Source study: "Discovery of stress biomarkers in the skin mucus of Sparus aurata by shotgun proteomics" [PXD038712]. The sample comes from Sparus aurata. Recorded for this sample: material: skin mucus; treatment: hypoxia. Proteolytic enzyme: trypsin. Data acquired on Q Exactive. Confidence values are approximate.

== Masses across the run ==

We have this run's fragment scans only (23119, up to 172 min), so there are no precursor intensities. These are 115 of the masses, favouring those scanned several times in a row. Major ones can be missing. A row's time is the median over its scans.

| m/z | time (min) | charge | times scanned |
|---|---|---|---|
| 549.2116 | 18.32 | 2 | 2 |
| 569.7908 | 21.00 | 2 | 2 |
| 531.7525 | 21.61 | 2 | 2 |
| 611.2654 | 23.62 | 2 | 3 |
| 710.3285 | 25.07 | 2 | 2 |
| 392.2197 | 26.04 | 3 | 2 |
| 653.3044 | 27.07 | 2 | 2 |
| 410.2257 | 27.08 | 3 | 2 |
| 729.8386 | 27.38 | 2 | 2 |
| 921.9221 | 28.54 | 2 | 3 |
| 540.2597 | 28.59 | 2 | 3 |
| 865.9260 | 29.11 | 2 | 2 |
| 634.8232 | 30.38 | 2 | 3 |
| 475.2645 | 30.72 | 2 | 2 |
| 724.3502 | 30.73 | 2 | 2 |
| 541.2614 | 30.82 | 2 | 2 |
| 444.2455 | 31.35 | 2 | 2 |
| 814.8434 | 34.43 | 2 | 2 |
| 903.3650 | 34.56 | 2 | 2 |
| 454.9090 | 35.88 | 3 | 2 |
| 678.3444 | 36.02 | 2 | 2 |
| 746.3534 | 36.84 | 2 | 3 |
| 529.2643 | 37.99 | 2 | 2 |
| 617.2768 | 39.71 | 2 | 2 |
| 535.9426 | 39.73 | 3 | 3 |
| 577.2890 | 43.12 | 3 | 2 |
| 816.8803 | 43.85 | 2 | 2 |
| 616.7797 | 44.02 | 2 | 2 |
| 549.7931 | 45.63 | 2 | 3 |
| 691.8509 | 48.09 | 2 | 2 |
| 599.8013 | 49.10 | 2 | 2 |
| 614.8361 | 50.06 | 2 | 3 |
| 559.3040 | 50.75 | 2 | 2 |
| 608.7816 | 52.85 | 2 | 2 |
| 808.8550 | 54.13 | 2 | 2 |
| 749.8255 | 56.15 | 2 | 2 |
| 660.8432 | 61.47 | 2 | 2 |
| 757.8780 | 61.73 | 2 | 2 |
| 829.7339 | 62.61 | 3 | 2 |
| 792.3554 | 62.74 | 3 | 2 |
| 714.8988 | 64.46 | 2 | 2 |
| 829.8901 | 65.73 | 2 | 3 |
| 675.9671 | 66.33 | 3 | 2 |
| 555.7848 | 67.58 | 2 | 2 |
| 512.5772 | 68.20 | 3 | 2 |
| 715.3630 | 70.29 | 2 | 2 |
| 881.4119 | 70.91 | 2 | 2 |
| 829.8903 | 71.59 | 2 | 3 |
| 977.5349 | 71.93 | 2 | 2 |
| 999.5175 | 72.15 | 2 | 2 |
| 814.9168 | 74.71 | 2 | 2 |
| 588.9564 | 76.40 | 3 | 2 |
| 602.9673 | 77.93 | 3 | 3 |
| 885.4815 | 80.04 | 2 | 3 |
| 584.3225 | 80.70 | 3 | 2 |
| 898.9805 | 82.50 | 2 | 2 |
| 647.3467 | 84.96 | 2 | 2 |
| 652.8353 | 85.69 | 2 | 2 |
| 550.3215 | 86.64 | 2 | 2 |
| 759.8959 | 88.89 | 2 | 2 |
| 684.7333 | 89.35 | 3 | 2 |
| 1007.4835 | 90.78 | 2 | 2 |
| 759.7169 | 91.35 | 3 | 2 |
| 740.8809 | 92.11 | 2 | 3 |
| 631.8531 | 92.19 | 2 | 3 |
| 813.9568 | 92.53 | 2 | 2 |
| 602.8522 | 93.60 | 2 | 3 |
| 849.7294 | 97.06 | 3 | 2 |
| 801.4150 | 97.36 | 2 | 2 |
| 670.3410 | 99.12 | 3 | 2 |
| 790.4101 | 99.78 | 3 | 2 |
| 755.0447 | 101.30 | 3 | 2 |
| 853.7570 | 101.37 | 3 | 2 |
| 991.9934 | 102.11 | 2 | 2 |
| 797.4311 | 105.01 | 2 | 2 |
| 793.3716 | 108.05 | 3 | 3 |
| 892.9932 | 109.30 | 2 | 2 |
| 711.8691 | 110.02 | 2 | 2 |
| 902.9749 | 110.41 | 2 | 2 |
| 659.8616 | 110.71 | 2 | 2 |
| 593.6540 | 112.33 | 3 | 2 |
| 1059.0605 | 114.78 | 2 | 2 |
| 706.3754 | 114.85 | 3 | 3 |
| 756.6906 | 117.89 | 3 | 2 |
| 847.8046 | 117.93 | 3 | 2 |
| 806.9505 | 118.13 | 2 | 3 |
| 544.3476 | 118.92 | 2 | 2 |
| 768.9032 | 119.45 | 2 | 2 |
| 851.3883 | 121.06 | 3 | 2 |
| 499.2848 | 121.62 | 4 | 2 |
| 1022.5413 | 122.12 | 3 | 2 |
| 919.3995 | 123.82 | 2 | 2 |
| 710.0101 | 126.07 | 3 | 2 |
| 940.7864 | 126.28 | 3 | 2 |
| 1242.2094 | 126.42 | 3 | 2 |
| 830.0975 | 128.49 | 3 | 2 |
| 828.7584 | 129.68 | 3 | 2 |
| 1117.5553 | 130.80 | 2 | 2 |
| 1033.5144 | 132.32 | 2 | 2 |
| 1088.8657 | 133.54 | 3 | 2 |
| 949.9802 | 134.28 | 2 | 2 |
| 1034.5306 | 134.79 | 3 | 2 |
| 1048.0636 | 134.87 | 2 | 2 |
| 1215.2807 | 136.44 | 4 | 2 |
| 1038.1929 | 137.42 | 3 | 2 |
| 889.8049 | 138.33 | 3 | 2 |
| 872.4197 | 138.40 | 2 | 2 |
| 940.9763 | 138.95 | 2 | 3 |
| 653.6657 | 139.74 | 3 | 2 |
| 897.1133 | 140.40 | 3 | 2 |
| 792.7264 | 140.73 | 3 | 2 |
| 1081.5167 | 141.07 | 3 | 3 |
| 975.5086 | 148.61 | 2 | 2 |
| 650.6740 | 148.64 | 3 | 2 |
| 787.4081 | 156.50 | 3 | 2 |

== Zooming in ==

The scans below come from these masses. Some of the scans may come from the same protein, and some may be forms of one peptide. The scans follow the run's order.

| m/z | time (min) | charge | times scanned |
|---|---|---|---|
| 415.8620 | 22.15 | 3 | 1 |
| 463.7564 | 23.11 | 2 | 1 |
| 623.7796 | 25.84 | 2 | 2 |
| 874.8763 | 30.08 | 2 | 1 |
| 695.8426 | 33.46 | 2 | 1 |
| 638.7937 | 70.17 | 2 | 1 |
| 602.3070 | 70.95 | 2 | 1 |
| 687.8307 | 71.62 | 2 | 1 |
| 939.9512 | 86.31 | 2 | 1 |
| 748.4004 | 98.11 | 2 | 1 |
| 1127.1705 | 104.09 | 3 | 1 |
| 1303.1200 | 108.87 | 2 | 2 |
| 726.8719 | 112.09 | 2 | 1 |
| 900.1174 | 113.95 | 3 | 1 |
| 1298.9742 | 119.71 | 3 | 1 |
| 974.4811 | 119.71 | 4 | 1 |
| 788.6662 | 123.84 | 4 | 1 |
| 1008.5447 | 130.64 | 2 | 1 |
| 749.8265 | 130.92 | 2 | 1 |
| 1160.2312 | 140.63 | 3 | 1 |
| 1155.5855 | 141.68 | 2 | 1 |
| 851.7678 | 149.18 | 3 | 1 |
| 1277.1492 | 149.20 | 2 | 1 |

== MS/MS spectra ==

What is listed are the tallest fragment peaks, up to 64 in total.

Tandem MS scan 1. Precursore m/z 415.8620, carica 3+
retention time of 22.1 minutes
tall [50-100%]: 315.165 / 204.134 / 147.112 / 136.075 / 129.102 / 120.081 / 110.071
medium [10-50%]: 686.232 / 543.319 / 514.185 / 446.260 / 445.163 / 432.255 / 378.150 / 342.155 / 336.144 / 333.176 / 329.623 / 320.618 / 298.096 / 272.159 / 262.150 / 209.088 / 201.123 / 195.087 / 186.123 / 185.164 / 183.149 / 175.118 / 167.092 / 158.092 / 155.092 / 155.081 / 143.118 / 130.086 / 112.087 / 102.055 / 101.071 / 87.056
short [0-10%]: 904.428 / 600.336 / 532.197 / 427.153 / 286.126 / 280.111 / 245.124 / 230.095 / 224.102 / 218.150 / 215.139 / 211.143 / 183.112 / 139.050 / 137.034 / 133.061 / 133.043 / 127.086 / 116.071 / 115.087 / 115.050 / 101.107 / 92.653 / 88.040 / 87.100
Candidate: HC(cam)FSNGPIEGK [99%]
Protein: Cytosolic phospholipase A2 gamma-like (LOC115595921, A0A671V3Z8)
Peak annotations: 147.112 [y1], 204.134 [y2], 333.176 [y3], 167.092 [y3²⁺], 446.260 [y4], 543.319 [y5], 272.159 [y5²⁺], 600.336 [y6], 298.096 [b2], 445.163 [b3], 532.197 [b4], 129.102 [y1-H2O], 130.086 [y1-NH3], 186.123 [y2-H2O], 315.165 [y3-H2O], 427.153 [b3-H2O], 514.185 [b4-H2O], 686.232 [b6-NH3], 127.086 [int GP-CO], 155.081 [int GP], 183.149 [int PI-CO], 211.143 [int PI], 87.056 [imm. N], 101.107 [imm. K], 102.055 [imm. E], 110.071 [imm. H], 120.081 [imm. F], 133.043 [imm. C(cam)]

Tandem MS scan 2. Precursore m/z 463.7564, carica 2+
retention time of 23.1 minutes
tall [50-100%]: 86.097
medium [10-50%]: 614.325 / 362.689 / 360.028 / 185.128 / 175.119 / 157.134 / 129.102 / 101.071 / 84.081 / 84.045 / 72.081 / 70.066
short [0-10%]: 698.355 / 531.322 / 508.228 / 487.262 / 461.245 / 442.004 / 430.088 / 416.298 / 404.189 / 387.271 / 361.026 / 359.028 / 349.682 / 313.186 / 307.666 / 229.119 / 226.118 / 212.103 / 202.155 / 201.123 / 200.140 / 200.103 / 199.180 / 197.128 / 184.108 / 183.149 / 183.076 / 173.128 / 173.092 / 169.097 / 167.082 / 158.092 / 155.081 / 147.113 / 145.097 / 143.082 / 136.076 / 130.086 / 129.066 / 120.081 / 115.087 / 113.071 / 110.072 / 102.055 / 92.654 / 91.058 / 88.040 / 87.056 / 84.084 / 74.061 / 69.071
Candidate: IAQPLNDR [75%]; alternatively none of these [25%]
Protein: Carbonic anhydrase 6 (CA6, A0A671TLP4), if the peptide is right
Peak annotations: 175.119 [y1], 404.189 [y3], 614.325 [y5], 307.666 [y5²⁺], 185.128 [b2], 313.186 [b3], 158.092 [y1-NH3], 362.689 [y6-H2O²⁺], 157.134 [a2], 200.103 [int AQ], 226.118 [int QP], 70.066 [imm. P], 84.045 [imm. Q-NH3], 86.097 [imm. L/I], 87.056 [imm. N], 88.040 [imm. D], 101.071 [imm. Q]

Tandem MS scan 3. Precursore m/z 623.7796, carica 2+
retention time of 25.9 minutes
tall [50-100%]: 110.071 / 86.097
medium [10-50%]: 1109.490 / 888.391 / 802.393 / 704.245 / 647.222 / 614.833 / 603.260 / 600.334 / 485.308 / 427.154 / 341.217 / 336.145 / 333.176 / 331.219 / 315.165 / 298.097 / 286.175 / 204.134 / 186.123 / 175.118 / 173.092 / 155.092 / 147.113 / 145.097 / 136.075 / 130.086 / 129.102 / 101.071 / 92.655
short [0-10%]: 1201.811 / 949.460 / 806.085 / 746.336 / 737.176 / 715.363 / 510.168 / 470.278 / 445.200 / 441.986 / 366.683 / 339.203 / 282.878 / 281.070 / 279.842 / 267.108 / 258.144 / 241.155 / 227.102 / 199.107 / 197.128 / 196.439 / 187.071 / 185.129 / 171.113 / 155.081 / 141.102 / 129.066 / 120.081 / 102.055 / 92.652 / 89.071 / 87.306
Compared with scan 1, the neutral mass is about 0.98 Da heavier. Shared peaks include scan 1's b2, y1, y2, y3 and y6.
Candidate: HC(cam)FSN(deam)GPIEGK [99%]
Protein: Cytosolic phospholipase A2 gamma-like (LOC115595921, A0A671V3Z8)
Peak annotations: 147.113 [y1], 204.134 [y2], 333.176 [y3], 600.334 [y6], 715.363 [y7], 802.393 [y8], 949.460 [y9], 1109.490 [y10], 298.097 [b2], 647.222 [b5], 704.245 [b6], 129.102 [y1-H2O], 130.086 [y1-NH3], 186.123 [y2-H2O], 315.165 [y3-H2O], 427.154 [b3-H2O], 155.081 [int GP], 187.071 [int EG], 510.168 [int C(cam)FSN(deam)], 86.097 [imm. L/I], 102.055 [imm. E], 110.071 [imm. H], 120.081 [imm. F]

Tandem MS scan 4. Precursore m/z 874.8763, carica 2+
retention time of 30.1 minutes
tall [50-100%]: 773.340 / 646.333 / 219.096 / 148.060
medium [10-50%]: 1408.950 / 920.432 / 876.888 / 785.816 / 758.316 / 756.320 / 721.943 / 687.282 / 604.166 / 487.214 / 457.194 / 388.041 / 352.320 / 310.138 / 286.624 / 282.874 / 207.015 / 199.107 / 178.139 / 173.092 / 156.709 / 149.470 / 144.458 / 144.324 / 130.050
Candidate: TAENATGQPTEETEAAE [90%]
Protein: Proliferation-associated 2G4, a (PA2G4, A0A671WCM6)
Peak annotations: 148.060 [y1], 219.096 [y2], 173.092 [b2], 487.214 [b5], 773.340 [b8], 130.050 [y1-H2O], 756.320 [b8-NH3], 457.194 [int PTEE], 687.282 [int PTEETE]

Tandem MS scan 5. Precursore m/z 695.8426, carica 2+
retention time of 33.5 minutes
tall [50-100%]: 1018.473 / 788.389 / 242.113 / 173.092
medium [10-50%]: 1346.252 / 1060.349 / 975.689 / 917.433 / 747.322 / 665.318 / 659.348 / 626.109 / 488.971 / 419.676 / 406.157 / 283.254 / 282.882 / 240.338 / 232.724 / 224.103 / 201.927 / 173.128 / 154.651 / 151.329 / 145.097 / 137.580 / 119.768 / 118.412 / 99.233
Candidate: ATSLTEENEQLR [90%]
Protein: WD repeat-containing protein 91 (WDR91, A0A671VCJ1)
Peak annotations: 659.348 [y5], 788.389 [y6], 917.433 [y7], 1018.473 [y8], 173.092 [b2], 242.113 [b3-H2O], 145.097 [a2]

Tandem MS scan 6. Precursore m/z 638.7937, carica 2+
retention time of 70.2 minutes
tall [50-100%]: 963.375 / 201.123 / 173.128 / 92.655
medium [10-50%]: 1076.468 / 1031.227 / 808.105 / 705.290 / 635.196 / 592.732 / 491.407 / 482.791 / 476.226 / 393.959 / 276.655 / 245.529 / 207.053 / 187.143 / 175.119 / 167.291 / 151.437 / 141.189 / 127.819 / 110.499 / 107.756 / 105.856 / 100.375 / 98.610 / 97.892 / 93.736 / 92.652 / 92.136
Candidate: SLIEEGGDWDR [99%]
Protein: 26S proteasome non-ATPase regulatory subunit 6 (PSMD6, A0A671UKQ7)
Peak annotations: 175.119 [y1], 476.226 [y3], 705.290 [y6], 963.375 [y8], 1076.468 [y9], 201.123 [b2], 173.128 [a2]

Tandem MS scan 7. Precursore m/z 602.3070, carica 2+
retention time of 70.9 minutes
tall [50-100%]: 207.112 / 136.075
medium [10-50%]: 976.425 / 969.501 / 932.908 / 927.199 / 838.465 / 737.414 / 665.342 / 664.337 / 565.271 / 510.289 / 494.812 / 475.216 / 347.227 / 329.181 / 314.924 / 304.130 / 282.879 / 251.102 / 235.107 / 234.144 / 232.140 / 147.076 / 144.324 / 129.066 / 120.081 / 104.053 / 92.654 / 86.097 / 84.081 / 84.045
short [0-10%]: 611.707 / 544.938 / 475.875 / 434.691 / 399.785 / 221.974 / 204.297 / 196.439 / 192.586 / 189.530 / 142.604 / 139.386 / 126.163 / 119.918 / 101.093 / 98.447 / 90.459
Candidate: AYMTNLYLSK [99%]
Protein: 5'-nucleotidase, cytosolic IB b (LOC115574610, A0A671Y2P5)
Peak annotations: 234.144 [y2], 347.227 [y3], 510.289 [y4], 737.414 [y6], 838.465 [y7], 969.501 [y8], 235.107 [b2], 207.112 [a2], 329.181 [int TNL], 84.081 [imm. K-NH3], 86.097 [imm. L/I], 104.053 [imm. M], 136.075 [imm. Y]

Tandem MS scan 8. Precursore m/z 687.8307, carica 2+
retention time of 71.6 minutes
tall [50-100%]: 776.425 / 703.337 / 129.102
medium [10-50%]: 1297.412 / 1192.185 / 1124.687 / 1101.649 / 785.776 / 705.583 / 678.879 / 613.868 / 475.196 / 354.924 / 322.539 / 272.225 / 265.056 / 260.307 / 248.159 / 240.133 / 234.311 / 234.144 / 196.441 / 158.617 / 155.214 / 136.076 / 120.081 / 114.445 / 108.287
Candidate: (pyro)-QKEDDPFANLSK [90%]
Protein: ATP-binding cassette sub-family F member 1 (ABCF1, A0A671U290)
Peak annotations: 234.144 [y2], 776.425 [y7], 240.133 [b2], 129.102 [y1-H2O], 120.081 [imm. F]

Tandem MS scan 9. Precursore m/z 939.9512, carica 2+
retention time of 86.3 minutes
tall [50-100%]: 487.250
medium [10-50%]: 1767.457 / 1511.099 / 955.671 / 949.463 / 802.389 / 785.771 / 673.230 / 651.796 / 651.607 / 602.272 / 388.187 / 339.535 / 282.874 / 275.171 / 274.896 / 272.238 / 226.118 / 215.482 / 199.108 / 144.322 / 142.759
Candidate: NSPQTAAM(ox)LFTVDPDAGK [90%]
Protein: Alanine--tRNA ligase (AARS, A0A671VHR4)
Peak annotations: 275.171 [y3], 487.250 [y5], 602.272 [y6], 802.389 [y8], 949.463 [y9]

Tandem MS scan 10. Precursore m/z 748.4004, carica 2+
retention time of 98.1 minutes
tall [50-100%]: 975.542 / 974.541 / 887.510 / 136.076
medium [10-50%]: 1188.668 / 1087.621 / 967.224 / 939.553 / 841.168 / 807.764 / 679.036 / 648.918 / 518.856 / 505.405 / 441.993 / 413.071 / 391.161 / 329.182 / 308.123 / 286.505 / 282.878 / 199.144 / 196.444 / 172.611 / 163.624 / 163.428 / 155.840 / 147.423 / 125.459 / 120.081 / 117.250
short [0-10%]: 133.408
Candidate: SGYTISPGGVFVVGR [90%]
Protein: Carbonic anhydrase 6 (CA6, A0A671TLP4)
Peak annotations: 887.510 [y9], 974.541 [y10], 1087.621 [y11], 1188.668 [y12], 308.123 [b3], 391.161 [b4-H2O], 199.144 [int VV], 120.081 [imm. F], 136.076 [imm. Y], 975.542 [y10+i]

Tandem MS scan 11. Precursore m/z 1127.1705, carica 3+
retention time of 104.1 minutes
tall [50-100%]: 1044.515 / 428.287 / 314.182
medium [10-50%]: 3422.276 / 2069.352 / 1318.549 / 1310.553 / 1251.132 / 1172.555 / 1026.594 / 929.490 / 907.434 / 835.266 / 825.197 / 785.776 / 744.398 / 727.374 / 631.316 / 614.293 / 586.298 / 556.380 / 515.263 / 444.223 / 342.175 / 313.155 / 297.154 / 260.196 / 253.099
Candidate: GGNIFAALSQSQSDDEDEEDNLDEEDKPAIK [90%]
Protein: ATP-binding cassette sub-family F member 1 (ABCF1, A0A671U290)
Peak annotations: 260.196 [y2], 428.287 [y4], 556.380 [y5], 929.490 [y8], 1044.515 [y9], 1318.549 [y23²⁺], 342.175 [b4], 631.316 [b7], 744.398 [b8], 614.293 [b7-NH3], 727.374 [b8-NH3], 314.182 [a4]

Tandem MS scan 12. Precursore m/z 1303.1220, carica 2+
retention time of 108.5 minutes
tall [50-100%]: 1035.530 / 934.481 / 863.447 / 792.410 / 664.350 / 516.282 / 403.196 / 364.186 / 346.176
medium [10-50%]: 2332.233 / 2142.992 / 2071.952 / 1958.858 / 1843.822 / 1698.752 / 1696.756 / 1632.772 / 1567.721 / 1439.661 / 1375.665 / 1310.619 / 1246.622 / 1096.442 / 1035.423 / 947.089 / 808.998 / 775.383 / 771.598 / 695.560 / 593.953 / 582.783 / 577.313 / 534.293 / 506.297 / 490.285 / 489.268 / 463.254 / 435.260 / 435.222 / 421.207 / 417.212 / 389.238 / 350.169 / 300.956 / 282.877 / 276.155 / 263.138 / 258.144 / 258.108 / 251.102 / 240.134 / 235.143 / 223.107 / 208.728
Candidate: LSYVALDFEQEM(ox)QTAAQSSTLEK [99%]
Protein: Actin, non-muscle 6.2 (LOC115581364, A0A671UDE5)
Peak annotations: 276.155 [y2], 389.238 [y3], 490.285 [y4], 577.313 [y5], 664.350 [y6], 792.410 [y7], 863.447 [y8], 934.481 [y9], 1035.530 [y10], 1310.619 [y12], 1439.661 [y13], 1567.721 [y14], 1696.756 [y15], 1843.822 [y16], 1958.858 [y17], 2071.952 [y18], 2142.992 [y19], 364.186 [b3], 463.254 [b4], 534.293 [b5], 258.144 [y2-H2O], 775.383 [y7-NH3], 1246.622 [y12-CH4SO], 1375.665 [y13-CH4SO], 1632.772 [y15-CH4SO], 346.176 [b3-H2O], 516.282 [b5-H2O], 435.260 [a4], 506.297 [a5], 223.107 [int SY-CO], 235.143 [int YV-CO], 251.102 [int SY], 258.108 [int EQ], 263.138 [int YV], 350.169 [int SYV], 421.207 [int SYVA]

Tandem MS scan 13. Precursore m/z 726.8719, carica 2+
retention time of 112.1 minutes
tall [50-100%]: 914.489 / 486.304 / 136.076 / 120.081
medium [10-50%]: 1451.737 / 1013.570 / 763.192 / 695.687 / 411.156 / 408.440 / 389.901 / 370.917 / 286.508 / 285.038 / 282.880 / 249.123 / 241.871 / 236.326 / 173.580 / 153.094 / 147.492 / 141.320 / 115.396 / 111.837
Candidate: EFYVALEDLPTR [90%]
Protein: DNA replication licensing factor MCM6 (MCM6, A0A671TUN1)
Peak annotations: 486.304 [y4], 914.489 [y8], 1013.570 [y9], 249.123 [a2], 120.081 [imm. F], 136.076 [imm. Y]

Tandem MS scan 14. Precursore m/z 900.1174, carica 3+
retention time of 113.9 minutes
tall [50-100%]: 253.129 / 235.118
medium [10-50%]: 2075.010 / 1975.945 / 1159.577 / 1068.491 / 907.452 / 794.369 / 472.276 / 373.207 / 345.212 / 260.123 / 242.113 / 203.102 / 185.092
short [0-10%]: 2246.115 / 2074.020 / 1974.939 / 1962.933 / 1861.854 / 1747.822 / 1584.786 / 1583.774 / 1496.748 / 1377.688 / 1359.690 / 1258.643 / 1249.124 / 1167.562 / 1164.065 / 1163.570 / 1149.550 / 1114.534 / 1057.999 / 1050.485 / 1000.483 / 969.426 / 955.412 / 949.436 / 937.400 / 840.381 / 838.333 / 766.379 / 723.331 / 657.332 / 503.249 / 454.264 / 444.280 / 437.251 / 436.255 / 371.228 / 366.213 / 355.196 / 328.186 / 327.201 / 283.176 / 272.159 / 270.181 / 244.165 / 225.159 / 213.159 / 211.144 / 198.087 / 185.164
Candidate: TTGIVLDSGDGVSHTVPIYEGYALPH [99%]
Protein: Actin, non-muscle 6.2 (LOC115581364, A0A671UDE5)
Peak annotations: 253.129 [y2], 366.213 [y3], 437.251 [y4], 657.332 [y6], 949.436 [y8], 1159.577 [y10], 1258.643 [y11], 1359.690 [y12], 1496.748 [y13], 1583.774 [y14], 1163.570 [y22²⁺], 203.102 [b2], 260.123 [b3], 373.207 [b4], 472.276 [b5], 235.118 [y2-H2O], 185.092 [b2-H2O], 242.113 [b3-H2O], 355.196 [b4-H2O], 454.264 [b5-H2O], 345.212 [a4], 444.280 [a5], 185.164 [int IV-CO], 211.144 [int PI], 213.159 [int IV], 270.181 [int GIV], 272.159 [int TGI], 328.186 [int VLD], 371.228 [int TGIV], 503.249 [int PIYE], 723.331 [int PIYEGY], 1164.065 [y22²⁺+i], 1584.786 [y14+i]

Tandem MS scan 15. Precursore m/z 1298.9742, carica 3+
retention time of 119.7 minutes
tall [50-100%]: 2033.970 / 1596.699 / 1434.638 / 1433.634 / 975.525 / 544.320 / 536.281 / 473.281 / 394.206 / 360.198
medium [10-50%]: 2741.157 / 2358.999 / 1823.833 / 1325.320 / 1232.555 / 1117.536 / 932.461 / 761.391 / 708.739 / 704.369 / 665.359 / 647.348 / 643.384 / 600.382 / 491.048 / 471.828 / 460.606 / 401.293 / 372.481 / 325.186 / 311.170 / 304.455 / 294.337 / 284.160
Candidate: VTAPAPQPNVPQPSVYNTPINLYSNDNAC(cam)EVALGQR [90%]
Protein: PDZ and LIM domain 5b (PDLIM5, A0A671XU18)
Peak annotations: 360.198 [y3], 473.281 [y4], 544.320 [y5], 643.384 [y6], 932.461 [y8], 1117.536 [y10], 1232.555 [y11], 1433.634 [y13], 1596.699 [y14], 1823.833 [y16], 2033.970 [y18], 665.359 [b7], 975.525 [b10], 647.348 [b7-H2O], 284.160 [int PSV], 311.170 [int PNV], 325.186 [int VPQ], 394.206 [int PAPQ], 536.281 [int PQPNV], 1434.638 [y13+i]

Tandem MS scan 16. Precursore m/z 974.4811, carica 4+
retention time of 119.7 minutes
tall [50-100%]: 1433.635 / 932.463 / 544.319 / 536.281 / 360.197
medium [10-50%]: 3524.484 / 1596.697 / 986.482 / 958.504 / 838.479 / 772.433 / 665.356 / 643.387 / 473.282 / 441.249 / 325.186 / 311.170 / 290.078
The same neutral mass as scan 15, in a different charge state and at about the same time. Shared peaks include that scan's b7, y3, y4, y5, y6, y8, y13 and y14.
Candidate: VTAPAPQPNVPQPSVYNTPINLYSNDNAC(cam)EVALGQR [90%]
Protein: PDZ and LIM domain 5b (PDLIM5, A0A671XU18)
Peak annotations: 360.197 [y3], 473.282 [y4], 544.319 [y5], 643.387 [y6], 772.433 [y7], 932.463 [y8], 1433.635 [y13], 1596.697 [y14], 665.356 [b7], 986.482 [y9-NH3], 958.504 [b10-NH3], 290.078 [int C(cam)E], 311.170 [int PNV], 325.186 [int VPQ], 536.281 [int PQPNV]

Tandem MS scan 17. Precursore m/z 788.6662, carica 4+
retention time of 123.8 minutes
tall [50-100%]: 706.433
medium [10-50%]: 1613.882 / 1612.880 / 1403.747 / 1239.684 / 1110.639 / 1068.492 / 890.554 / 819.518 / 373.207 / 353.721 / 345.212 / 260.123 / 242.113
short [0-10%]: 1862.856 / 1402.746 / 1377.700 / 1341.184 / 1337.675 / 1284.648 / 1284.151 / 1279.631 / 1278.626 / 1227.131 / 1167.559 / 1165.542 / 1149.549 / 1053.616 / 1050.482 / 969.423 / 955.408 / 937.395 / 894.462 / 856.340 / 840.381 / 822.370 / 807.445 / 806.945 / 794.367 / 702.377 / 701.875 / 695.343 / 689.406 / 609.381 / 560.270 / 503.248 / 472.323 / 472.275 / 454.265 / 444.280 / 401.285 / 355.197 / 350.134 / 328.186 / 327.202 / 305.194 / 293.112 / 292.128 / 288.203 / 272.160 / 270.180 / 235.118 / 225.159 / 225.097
Relative to scan 14, the neutral mass is about 453.31 Da heavier. The peaks in common include that scan's b3, b4 and b5. Moved by the same mass: scan 14's y2 to 706.433 (y6 here), y3 to 819.518 (y7 here), y4 to 890.554 (y8 here), y6 to 1110.639 (y10 here), y8 to 1402.746 (y12 here).
Candidate: TTGIVLDSGDGVSHTVPIYEGYALPHAILR [99%]
Protein: Actin, non-muscle 6.2 (LOC115581364, A0A671UDE5)
Peak annotations: 288.203 [y2], 401.285 [y3], 472.323 [y4], 609.381 [y5], 305.194 [y5²⁺], 706.433 [y6], 353.721 [y6²⁺], 819.518 [y7], 890.554 [y8], 1053.616 [y9], 1110.639 [y10], 1239.684 [y11], 1402.746 [y12], 701.875 [y12²⁺], 1612.880 [y14], 806.945 [y14²⁺], 1284.151 [y24²⁺], 260.123 [b3], 373.207 [b4], 472.275 [b5], 689.406 [y6-NH3], 242.113 [b3-H2O], 355.197 [b4-H2O], 454.265 [b5-H2O], 345.212 [a4], 444.280 [a5], 225.097 [int SH], 235.118 [int PH], 270.180 [int GIV], 272.160 [int TGI], 292.128 [int GYA], 293.112 [int YE], 328.186 [int VLD], 350.134 [int YEG], 503.248 [int PIYE], 560.270 [int PIYEG], 702.377 [y12²⁺+i], 807.445 [y14²⁺+i], 1284.648 [y24²⁺+i], 1403.747 [y12+i], 1613.882 [y14+i]

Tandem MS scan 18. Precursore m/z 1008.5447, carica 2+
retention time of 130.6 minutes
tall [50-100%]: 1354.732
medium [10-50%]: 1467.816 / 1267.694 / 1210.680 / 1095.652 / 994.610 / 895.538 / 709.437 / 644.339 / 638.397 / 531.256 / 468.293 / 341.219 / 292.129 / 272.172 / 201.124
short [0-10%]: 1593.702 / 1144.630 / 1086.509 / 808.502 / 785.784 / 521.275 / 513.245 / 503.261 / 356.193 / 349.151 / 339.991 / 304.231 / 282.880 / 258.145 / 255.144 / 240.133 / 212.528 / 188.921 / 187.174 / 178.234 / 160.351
Candidate: GSLSGFISGDTVSVAGLPVPR [99%]
Protein: Cathepsin D-like (napsa, A0A671WI31)
Peak annotations: 272.172 [y2], 468.293 [y4], 638.397 [y6], 709.437 [y7], 808.502 [y8], 895.538 [y9], 994.610 [y10], 1095.652 [y11], 1210.680 [y12], 1267.694 [y13], 1354.732 [y14], 1467.816 [y15], 258.145 [b3], 255.144 [y2-NH3], 240.133 [b3-H2O], 531.256 [b6-H2O], 644.339 [b7-H2O], 201.124 [int SL], 292.129 [int SGF], 341.219 [int VAGL]

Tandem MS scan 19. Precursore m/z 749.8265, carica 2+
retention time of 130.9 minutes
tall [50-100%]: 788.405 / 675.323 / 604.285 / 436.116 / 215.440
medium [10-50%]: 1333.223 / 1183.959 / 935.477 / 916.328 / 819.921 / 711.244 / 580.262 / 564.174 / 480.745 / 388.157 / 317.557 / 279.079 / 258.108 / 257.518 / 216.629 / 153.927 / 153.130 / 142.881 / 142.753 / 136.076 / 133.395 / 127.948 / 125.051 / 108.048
Candidate: C(pyrocam)YEQFLAPTC(cam)AR [40%]; alternatively none of these [60%]
Protein: PDZ and LIM domain 5b (PDLIM5, A0A671XU18), if the peptide is right
Peak annotations: 604.285 [y5], 675.323 [y6], 788.405 [y7], 935.477 [y8], 436.116 [b3], 564.174 [b4], 711.244 [b5], 279.079 [a2], 258.108 [int EQ], 136.076 [imm. Y]

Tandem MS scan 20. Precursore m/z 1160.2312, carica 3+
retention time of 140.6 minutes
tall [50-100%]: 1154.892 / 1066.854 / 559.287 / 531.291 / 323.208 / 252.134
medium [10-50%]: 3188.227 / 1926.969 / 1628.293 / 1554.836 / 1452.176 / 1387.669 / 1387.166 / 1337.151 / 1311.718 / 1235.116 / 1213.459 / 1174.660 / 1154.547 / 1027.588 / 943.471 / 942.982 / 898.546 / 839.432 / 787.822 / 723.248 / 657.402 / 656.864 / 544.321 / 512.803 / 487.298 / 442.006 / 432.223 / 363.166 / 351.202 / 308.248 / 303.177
Candidate: QPGPPVMTSDPNMLSNEEATAHFEQILGLAQR [90%]
Protein: Nuclear pore complex protein Nup155 (NUP155, A0A671YH61)
Peak annotations: 303.177 [y2], 487.298 [y4], 544.321 [y5], 657.402 [y6], 898.546 [y8], 1027.588 [y9], 1174.660 [y10], 1311.718 [y11], 1554.836 [y14], 1926.969 [y17], 1235.116 [y22²⁺], 1452.176 [y26²⁺], 363.166 [b4-NH3], 559.287 [b6-NH3], 1154.547 [p-NH3³⁺], 252.134 [int PGP], 351.202 [int GPPV], 1154.892 [p-NH3³⁺+i]

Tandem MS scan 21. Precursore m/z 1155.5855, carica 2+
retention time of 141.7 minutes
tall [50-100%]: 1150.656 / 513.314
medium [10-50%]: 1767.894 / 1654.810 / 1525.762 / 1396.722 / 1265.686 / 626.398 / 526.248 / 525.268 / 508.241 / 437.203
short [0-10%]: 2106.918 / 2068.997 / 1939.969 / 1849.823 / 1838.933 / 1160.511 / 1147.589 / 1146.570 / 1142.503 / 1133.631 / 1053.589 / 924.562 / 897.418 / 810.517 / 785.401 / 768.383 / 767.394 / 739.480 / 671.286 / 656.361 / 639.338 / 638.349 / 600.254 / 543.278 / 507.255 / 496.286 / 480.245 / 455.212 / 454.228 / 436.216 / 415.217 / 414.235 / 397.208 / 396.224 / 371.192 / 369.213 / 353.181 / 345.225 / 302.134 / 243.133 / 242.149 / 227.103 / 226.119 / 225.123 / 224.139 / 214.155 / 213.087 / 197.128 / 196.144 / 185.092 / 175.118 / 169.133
Candidate: QLETALEEMDPENALLPAGLR [99%]
Protein: Tropomodulin 2 (TMOD3, A0A671XXZ7)
Peak annotations: 175.118 [y1], 345.225 [y3], 513.314 [y5], 626.398 [y6], 739.480 [y7], 810.517 [y8], 924.562 [y9], 1150.656 [y11], 1265.686 [y12], 1396.722 [y13], 1525.762 [y14], 1654.810 [y15], 1767.894 [y16], 1838.933 [y17], 1939.969 [y18], 2068.997 [y19], 242.149 [b2], 371.192 [b3], 543.278 [b5], 656.361 [b6], 785.401 [b7], 1160.511 [b10], 496.286 [y5-NH3], 1133.631 [y11-NH3], 224.139 [b2-H2O], 225.123 [b2-NH3], 353.181 [b3-H2O], 454.228 [b4-H2O], 455.212 [b4-NH3], 525.268 [b5-H2O], 526.248 [b5-NH3], 638.349 [b6-H2O], 639.338 [b6-NH3], 767.394 [b7-H2O], 768.383 [b7-NH3], 897.418 [b8-NH3], 1142.503 [b10-H2O], 214.155 [a2], 1146.570 [p-H2O²⁺], 185.092 [int DP-CO], 213.087 [int DP], 226.119 [int PAG], 227.103 [int PE], 243.133 [int LE], 302.134 [int ETA], 415.217 [int LETA]

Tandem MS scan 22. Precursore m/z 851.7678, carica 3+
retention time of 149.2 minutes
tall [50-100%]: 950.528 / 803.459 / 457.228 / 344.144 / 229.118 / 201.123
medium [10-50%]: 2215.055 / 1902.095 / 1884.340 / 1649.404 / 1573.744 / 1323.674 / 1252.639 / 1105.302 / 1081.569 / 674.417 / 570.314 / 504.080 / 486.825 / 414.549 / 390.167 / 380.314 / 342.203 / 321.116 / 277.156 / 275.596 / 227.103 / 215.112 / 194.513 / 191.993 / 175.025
Candidate: DIDLLIAPEYSAGNMFETLTLAR [99%]
Protein: Cytosolic phospholipase A2 gamma-like (LOC115595921, A0A671V3Z8)
Peak annotations: 674.417 [y6], 803.459 [y7], 950.528 [y8], 1081.569 [y9], 1252.639 [y11], 1323.674 [y12], 229.118 [b2], 344.144 [b3], 457.228 [b4], 570.314 [b5], 201.123 [a2], 227.103 [int PE], 342.203 [int IDL], 390.167 [int PEY]

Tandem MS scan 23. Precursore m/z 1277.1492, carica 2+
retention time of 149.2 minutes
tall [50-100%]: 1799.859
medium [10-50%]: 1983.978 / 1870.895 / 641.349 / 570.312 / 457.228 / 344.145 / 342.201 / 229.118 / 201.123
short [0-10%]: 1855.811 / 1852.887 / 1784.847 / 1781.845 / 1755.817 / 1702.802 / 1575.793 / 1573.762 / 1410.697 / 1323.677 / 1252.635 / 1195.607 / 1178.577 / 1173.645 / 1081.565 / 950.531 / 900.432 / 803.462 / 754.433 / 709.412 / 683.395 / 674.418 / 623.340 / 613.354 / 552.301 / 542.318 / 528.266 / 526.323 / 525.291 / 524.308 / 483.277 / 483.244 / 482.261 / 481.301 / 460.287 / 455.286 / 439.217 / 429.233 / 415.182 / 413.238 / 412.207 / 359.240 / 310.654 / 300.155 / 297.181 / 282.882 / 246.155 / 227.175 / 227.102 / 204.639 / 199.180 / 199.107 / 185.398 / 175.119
The same neutral mass as scan 22, in a different charge state and at about the same time. Shared peaks include scan 22's b4, b5, y6, y7, y8, y9, y11 and y12.
Candidate: DIDLLIAPEYSAGNMFETLTLAR [99%]
Protein: Cytosolic phospholipase A2 gamma-like (LOC115595921, A0A671V3Z8)
Peak annotations: 175.119 [y1], 246.155 [y2], 359.240 [y3], 460.287 [y4], 674.418 [y6], 803.462 [y7], 950.531 [y8], 1081.565 [y9], 1195.607 [y10], 1252.635 [y11], 1323.677 [y12], 1410.697 [y13], 1573.762 [y14], 1702.802 [y15], 1799.859 [y16], 900.432 [y16²⁺], 1870.895 [y17], 1983.978 [y18], 229.118 [b2], 344.145 [b3], 457.228 [b4], 570.312 [b5], 683.395 [b6], 754.433 [b7], 1178.577 [y10-NH3], 1781.845 [y16-H2O], 1852.887 [y17-H2O], 439.217 [b4-H2O], 552.301 [b5-H2O], 201.123 [a2], 429.233 [a4], 542.318 [a5], 199.107 [int PE-CO], 199.180 [int LL-CO], 227.102 [int PE], 227.175 [int LL], 342.201 [int IDL], 455.286 [int IDLL]

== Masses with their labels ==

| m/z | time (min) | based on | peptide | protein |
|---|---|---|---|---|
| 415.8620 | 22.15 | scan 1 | HC(cam)FSNGPIEGK | Cytosolic phospholipase A2 gamma-like (A0A671V3Z8) |
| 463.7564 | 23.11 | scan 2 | IAQPLNDR (uncertain) | CA6, if the peptide is right |
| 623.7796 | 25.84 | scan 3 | HC(cam)FSN(deam)GPIEGK | Cytosolic phospholipase A2 gamma-like (A0A671V3Z8) |
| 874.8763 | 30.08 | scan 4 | TAENATGQPTEETEAAE | PA2G4 |
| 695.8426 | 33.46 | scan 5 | ATSLTEENEQLR | WDR91 |
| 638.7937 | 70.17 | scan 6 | SLIEEGGDWDR | PSMD6 |
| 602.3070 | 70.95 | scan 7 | AYMTNLYLSK | 5'-nucleotidase, cytosolic IB b (A0A671Y2P5) |
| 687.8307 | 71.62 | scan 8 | (pyro)-QKEDDPFANLSK | ABCF1 |
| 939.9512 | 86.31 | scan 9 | NSPQTAAM(ox)LFTVDPDAGK | AARS |
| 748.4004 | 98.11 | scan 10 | SGYTISPGGVFVVGR | CA6 |
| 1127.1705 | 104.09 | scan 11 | GGNIFAALSQSQSDDEDEEDNLDEEDKPAIK | ABCF1 |
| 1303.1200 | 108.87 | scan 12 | LSYVALDFEQEM(ox)QTAAQSSTLEK | Actin, non-muscle 6.2 (A0A671UDE5) |
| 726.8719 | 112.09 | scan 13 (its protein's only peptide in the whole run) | EFYVALEDLPTR | MCM6 (rests on one peptide) |
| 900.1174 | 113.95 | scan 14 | TTGIVLDSGDGVSHTVPIYEGYALPH | Actin, non-muscle 6.2 (A0A671UDE5) |
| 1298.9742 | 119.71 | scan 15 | VTAPAPQPNVPQPSVYNTPINLYSNDNAC(cam)EVALGQR | PDLIM5 |
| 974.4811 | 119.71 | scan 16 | VTAPAPQPNVPQPSVYNTPINLYSNDNAC(cam)EVALGQR | PDLIM5 |
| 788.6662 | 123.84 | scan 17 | TTGIVLDSGDGVSHTVPIYEGYALPHAILR | Actin, non-muscle 6.2 (A0A671UDE5) |
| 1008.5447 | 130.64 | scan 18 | GSLSGFISGDTVSVAGLPVPR | napsa |
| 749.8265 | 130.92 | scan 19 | C(pyrocam)YEQFLAPTC(cam)AR (only a guess) | PDLIM5, if the peptide is right |
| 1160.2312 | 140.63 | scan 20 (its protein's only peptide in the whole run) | QPGPPVMTSDPNMLSNEEATAHFEQILGLAQR | NUP155 (rests on one peptide) |
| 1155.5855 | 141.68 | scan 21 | QLETALEEMDPENALLPAGLR | TMOD3 |
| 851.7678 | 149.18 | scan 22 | DIDLLIAPEYSAGNMFETLTLAR | Cytosolic phospholipase A2 gamma-like (A0A671V3Z8) |
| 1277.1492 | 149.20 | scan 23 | DIDLLIAPEYSAGNMFETLTLAR | Cytosolic phospholipase A2 gamma-like (A0A671V3Z8) |

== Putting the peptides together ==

- Scans 1, 3, 22 and 23: 2 peptides of Cytosolic phospholipase A2 gamma-like (LOC115595921, A0A671V3Z8). These scans cover residues 212-222 and 449-471 of its 577 residues.
- Scans 8 and 11: 2 peptides of ATP-binding cassette sub-family F member 1 (ABCF1, A0A671U290). These scans cover residues 115-145 and 249-260 of its 851 residues.
- Scans 12, 14 and 17: 3 peptides of Actin, non-muscle 6.2 (LOC115581364, A0A671UDE5). These scans cover residues 148-177 and 216-238 of its 408 residues.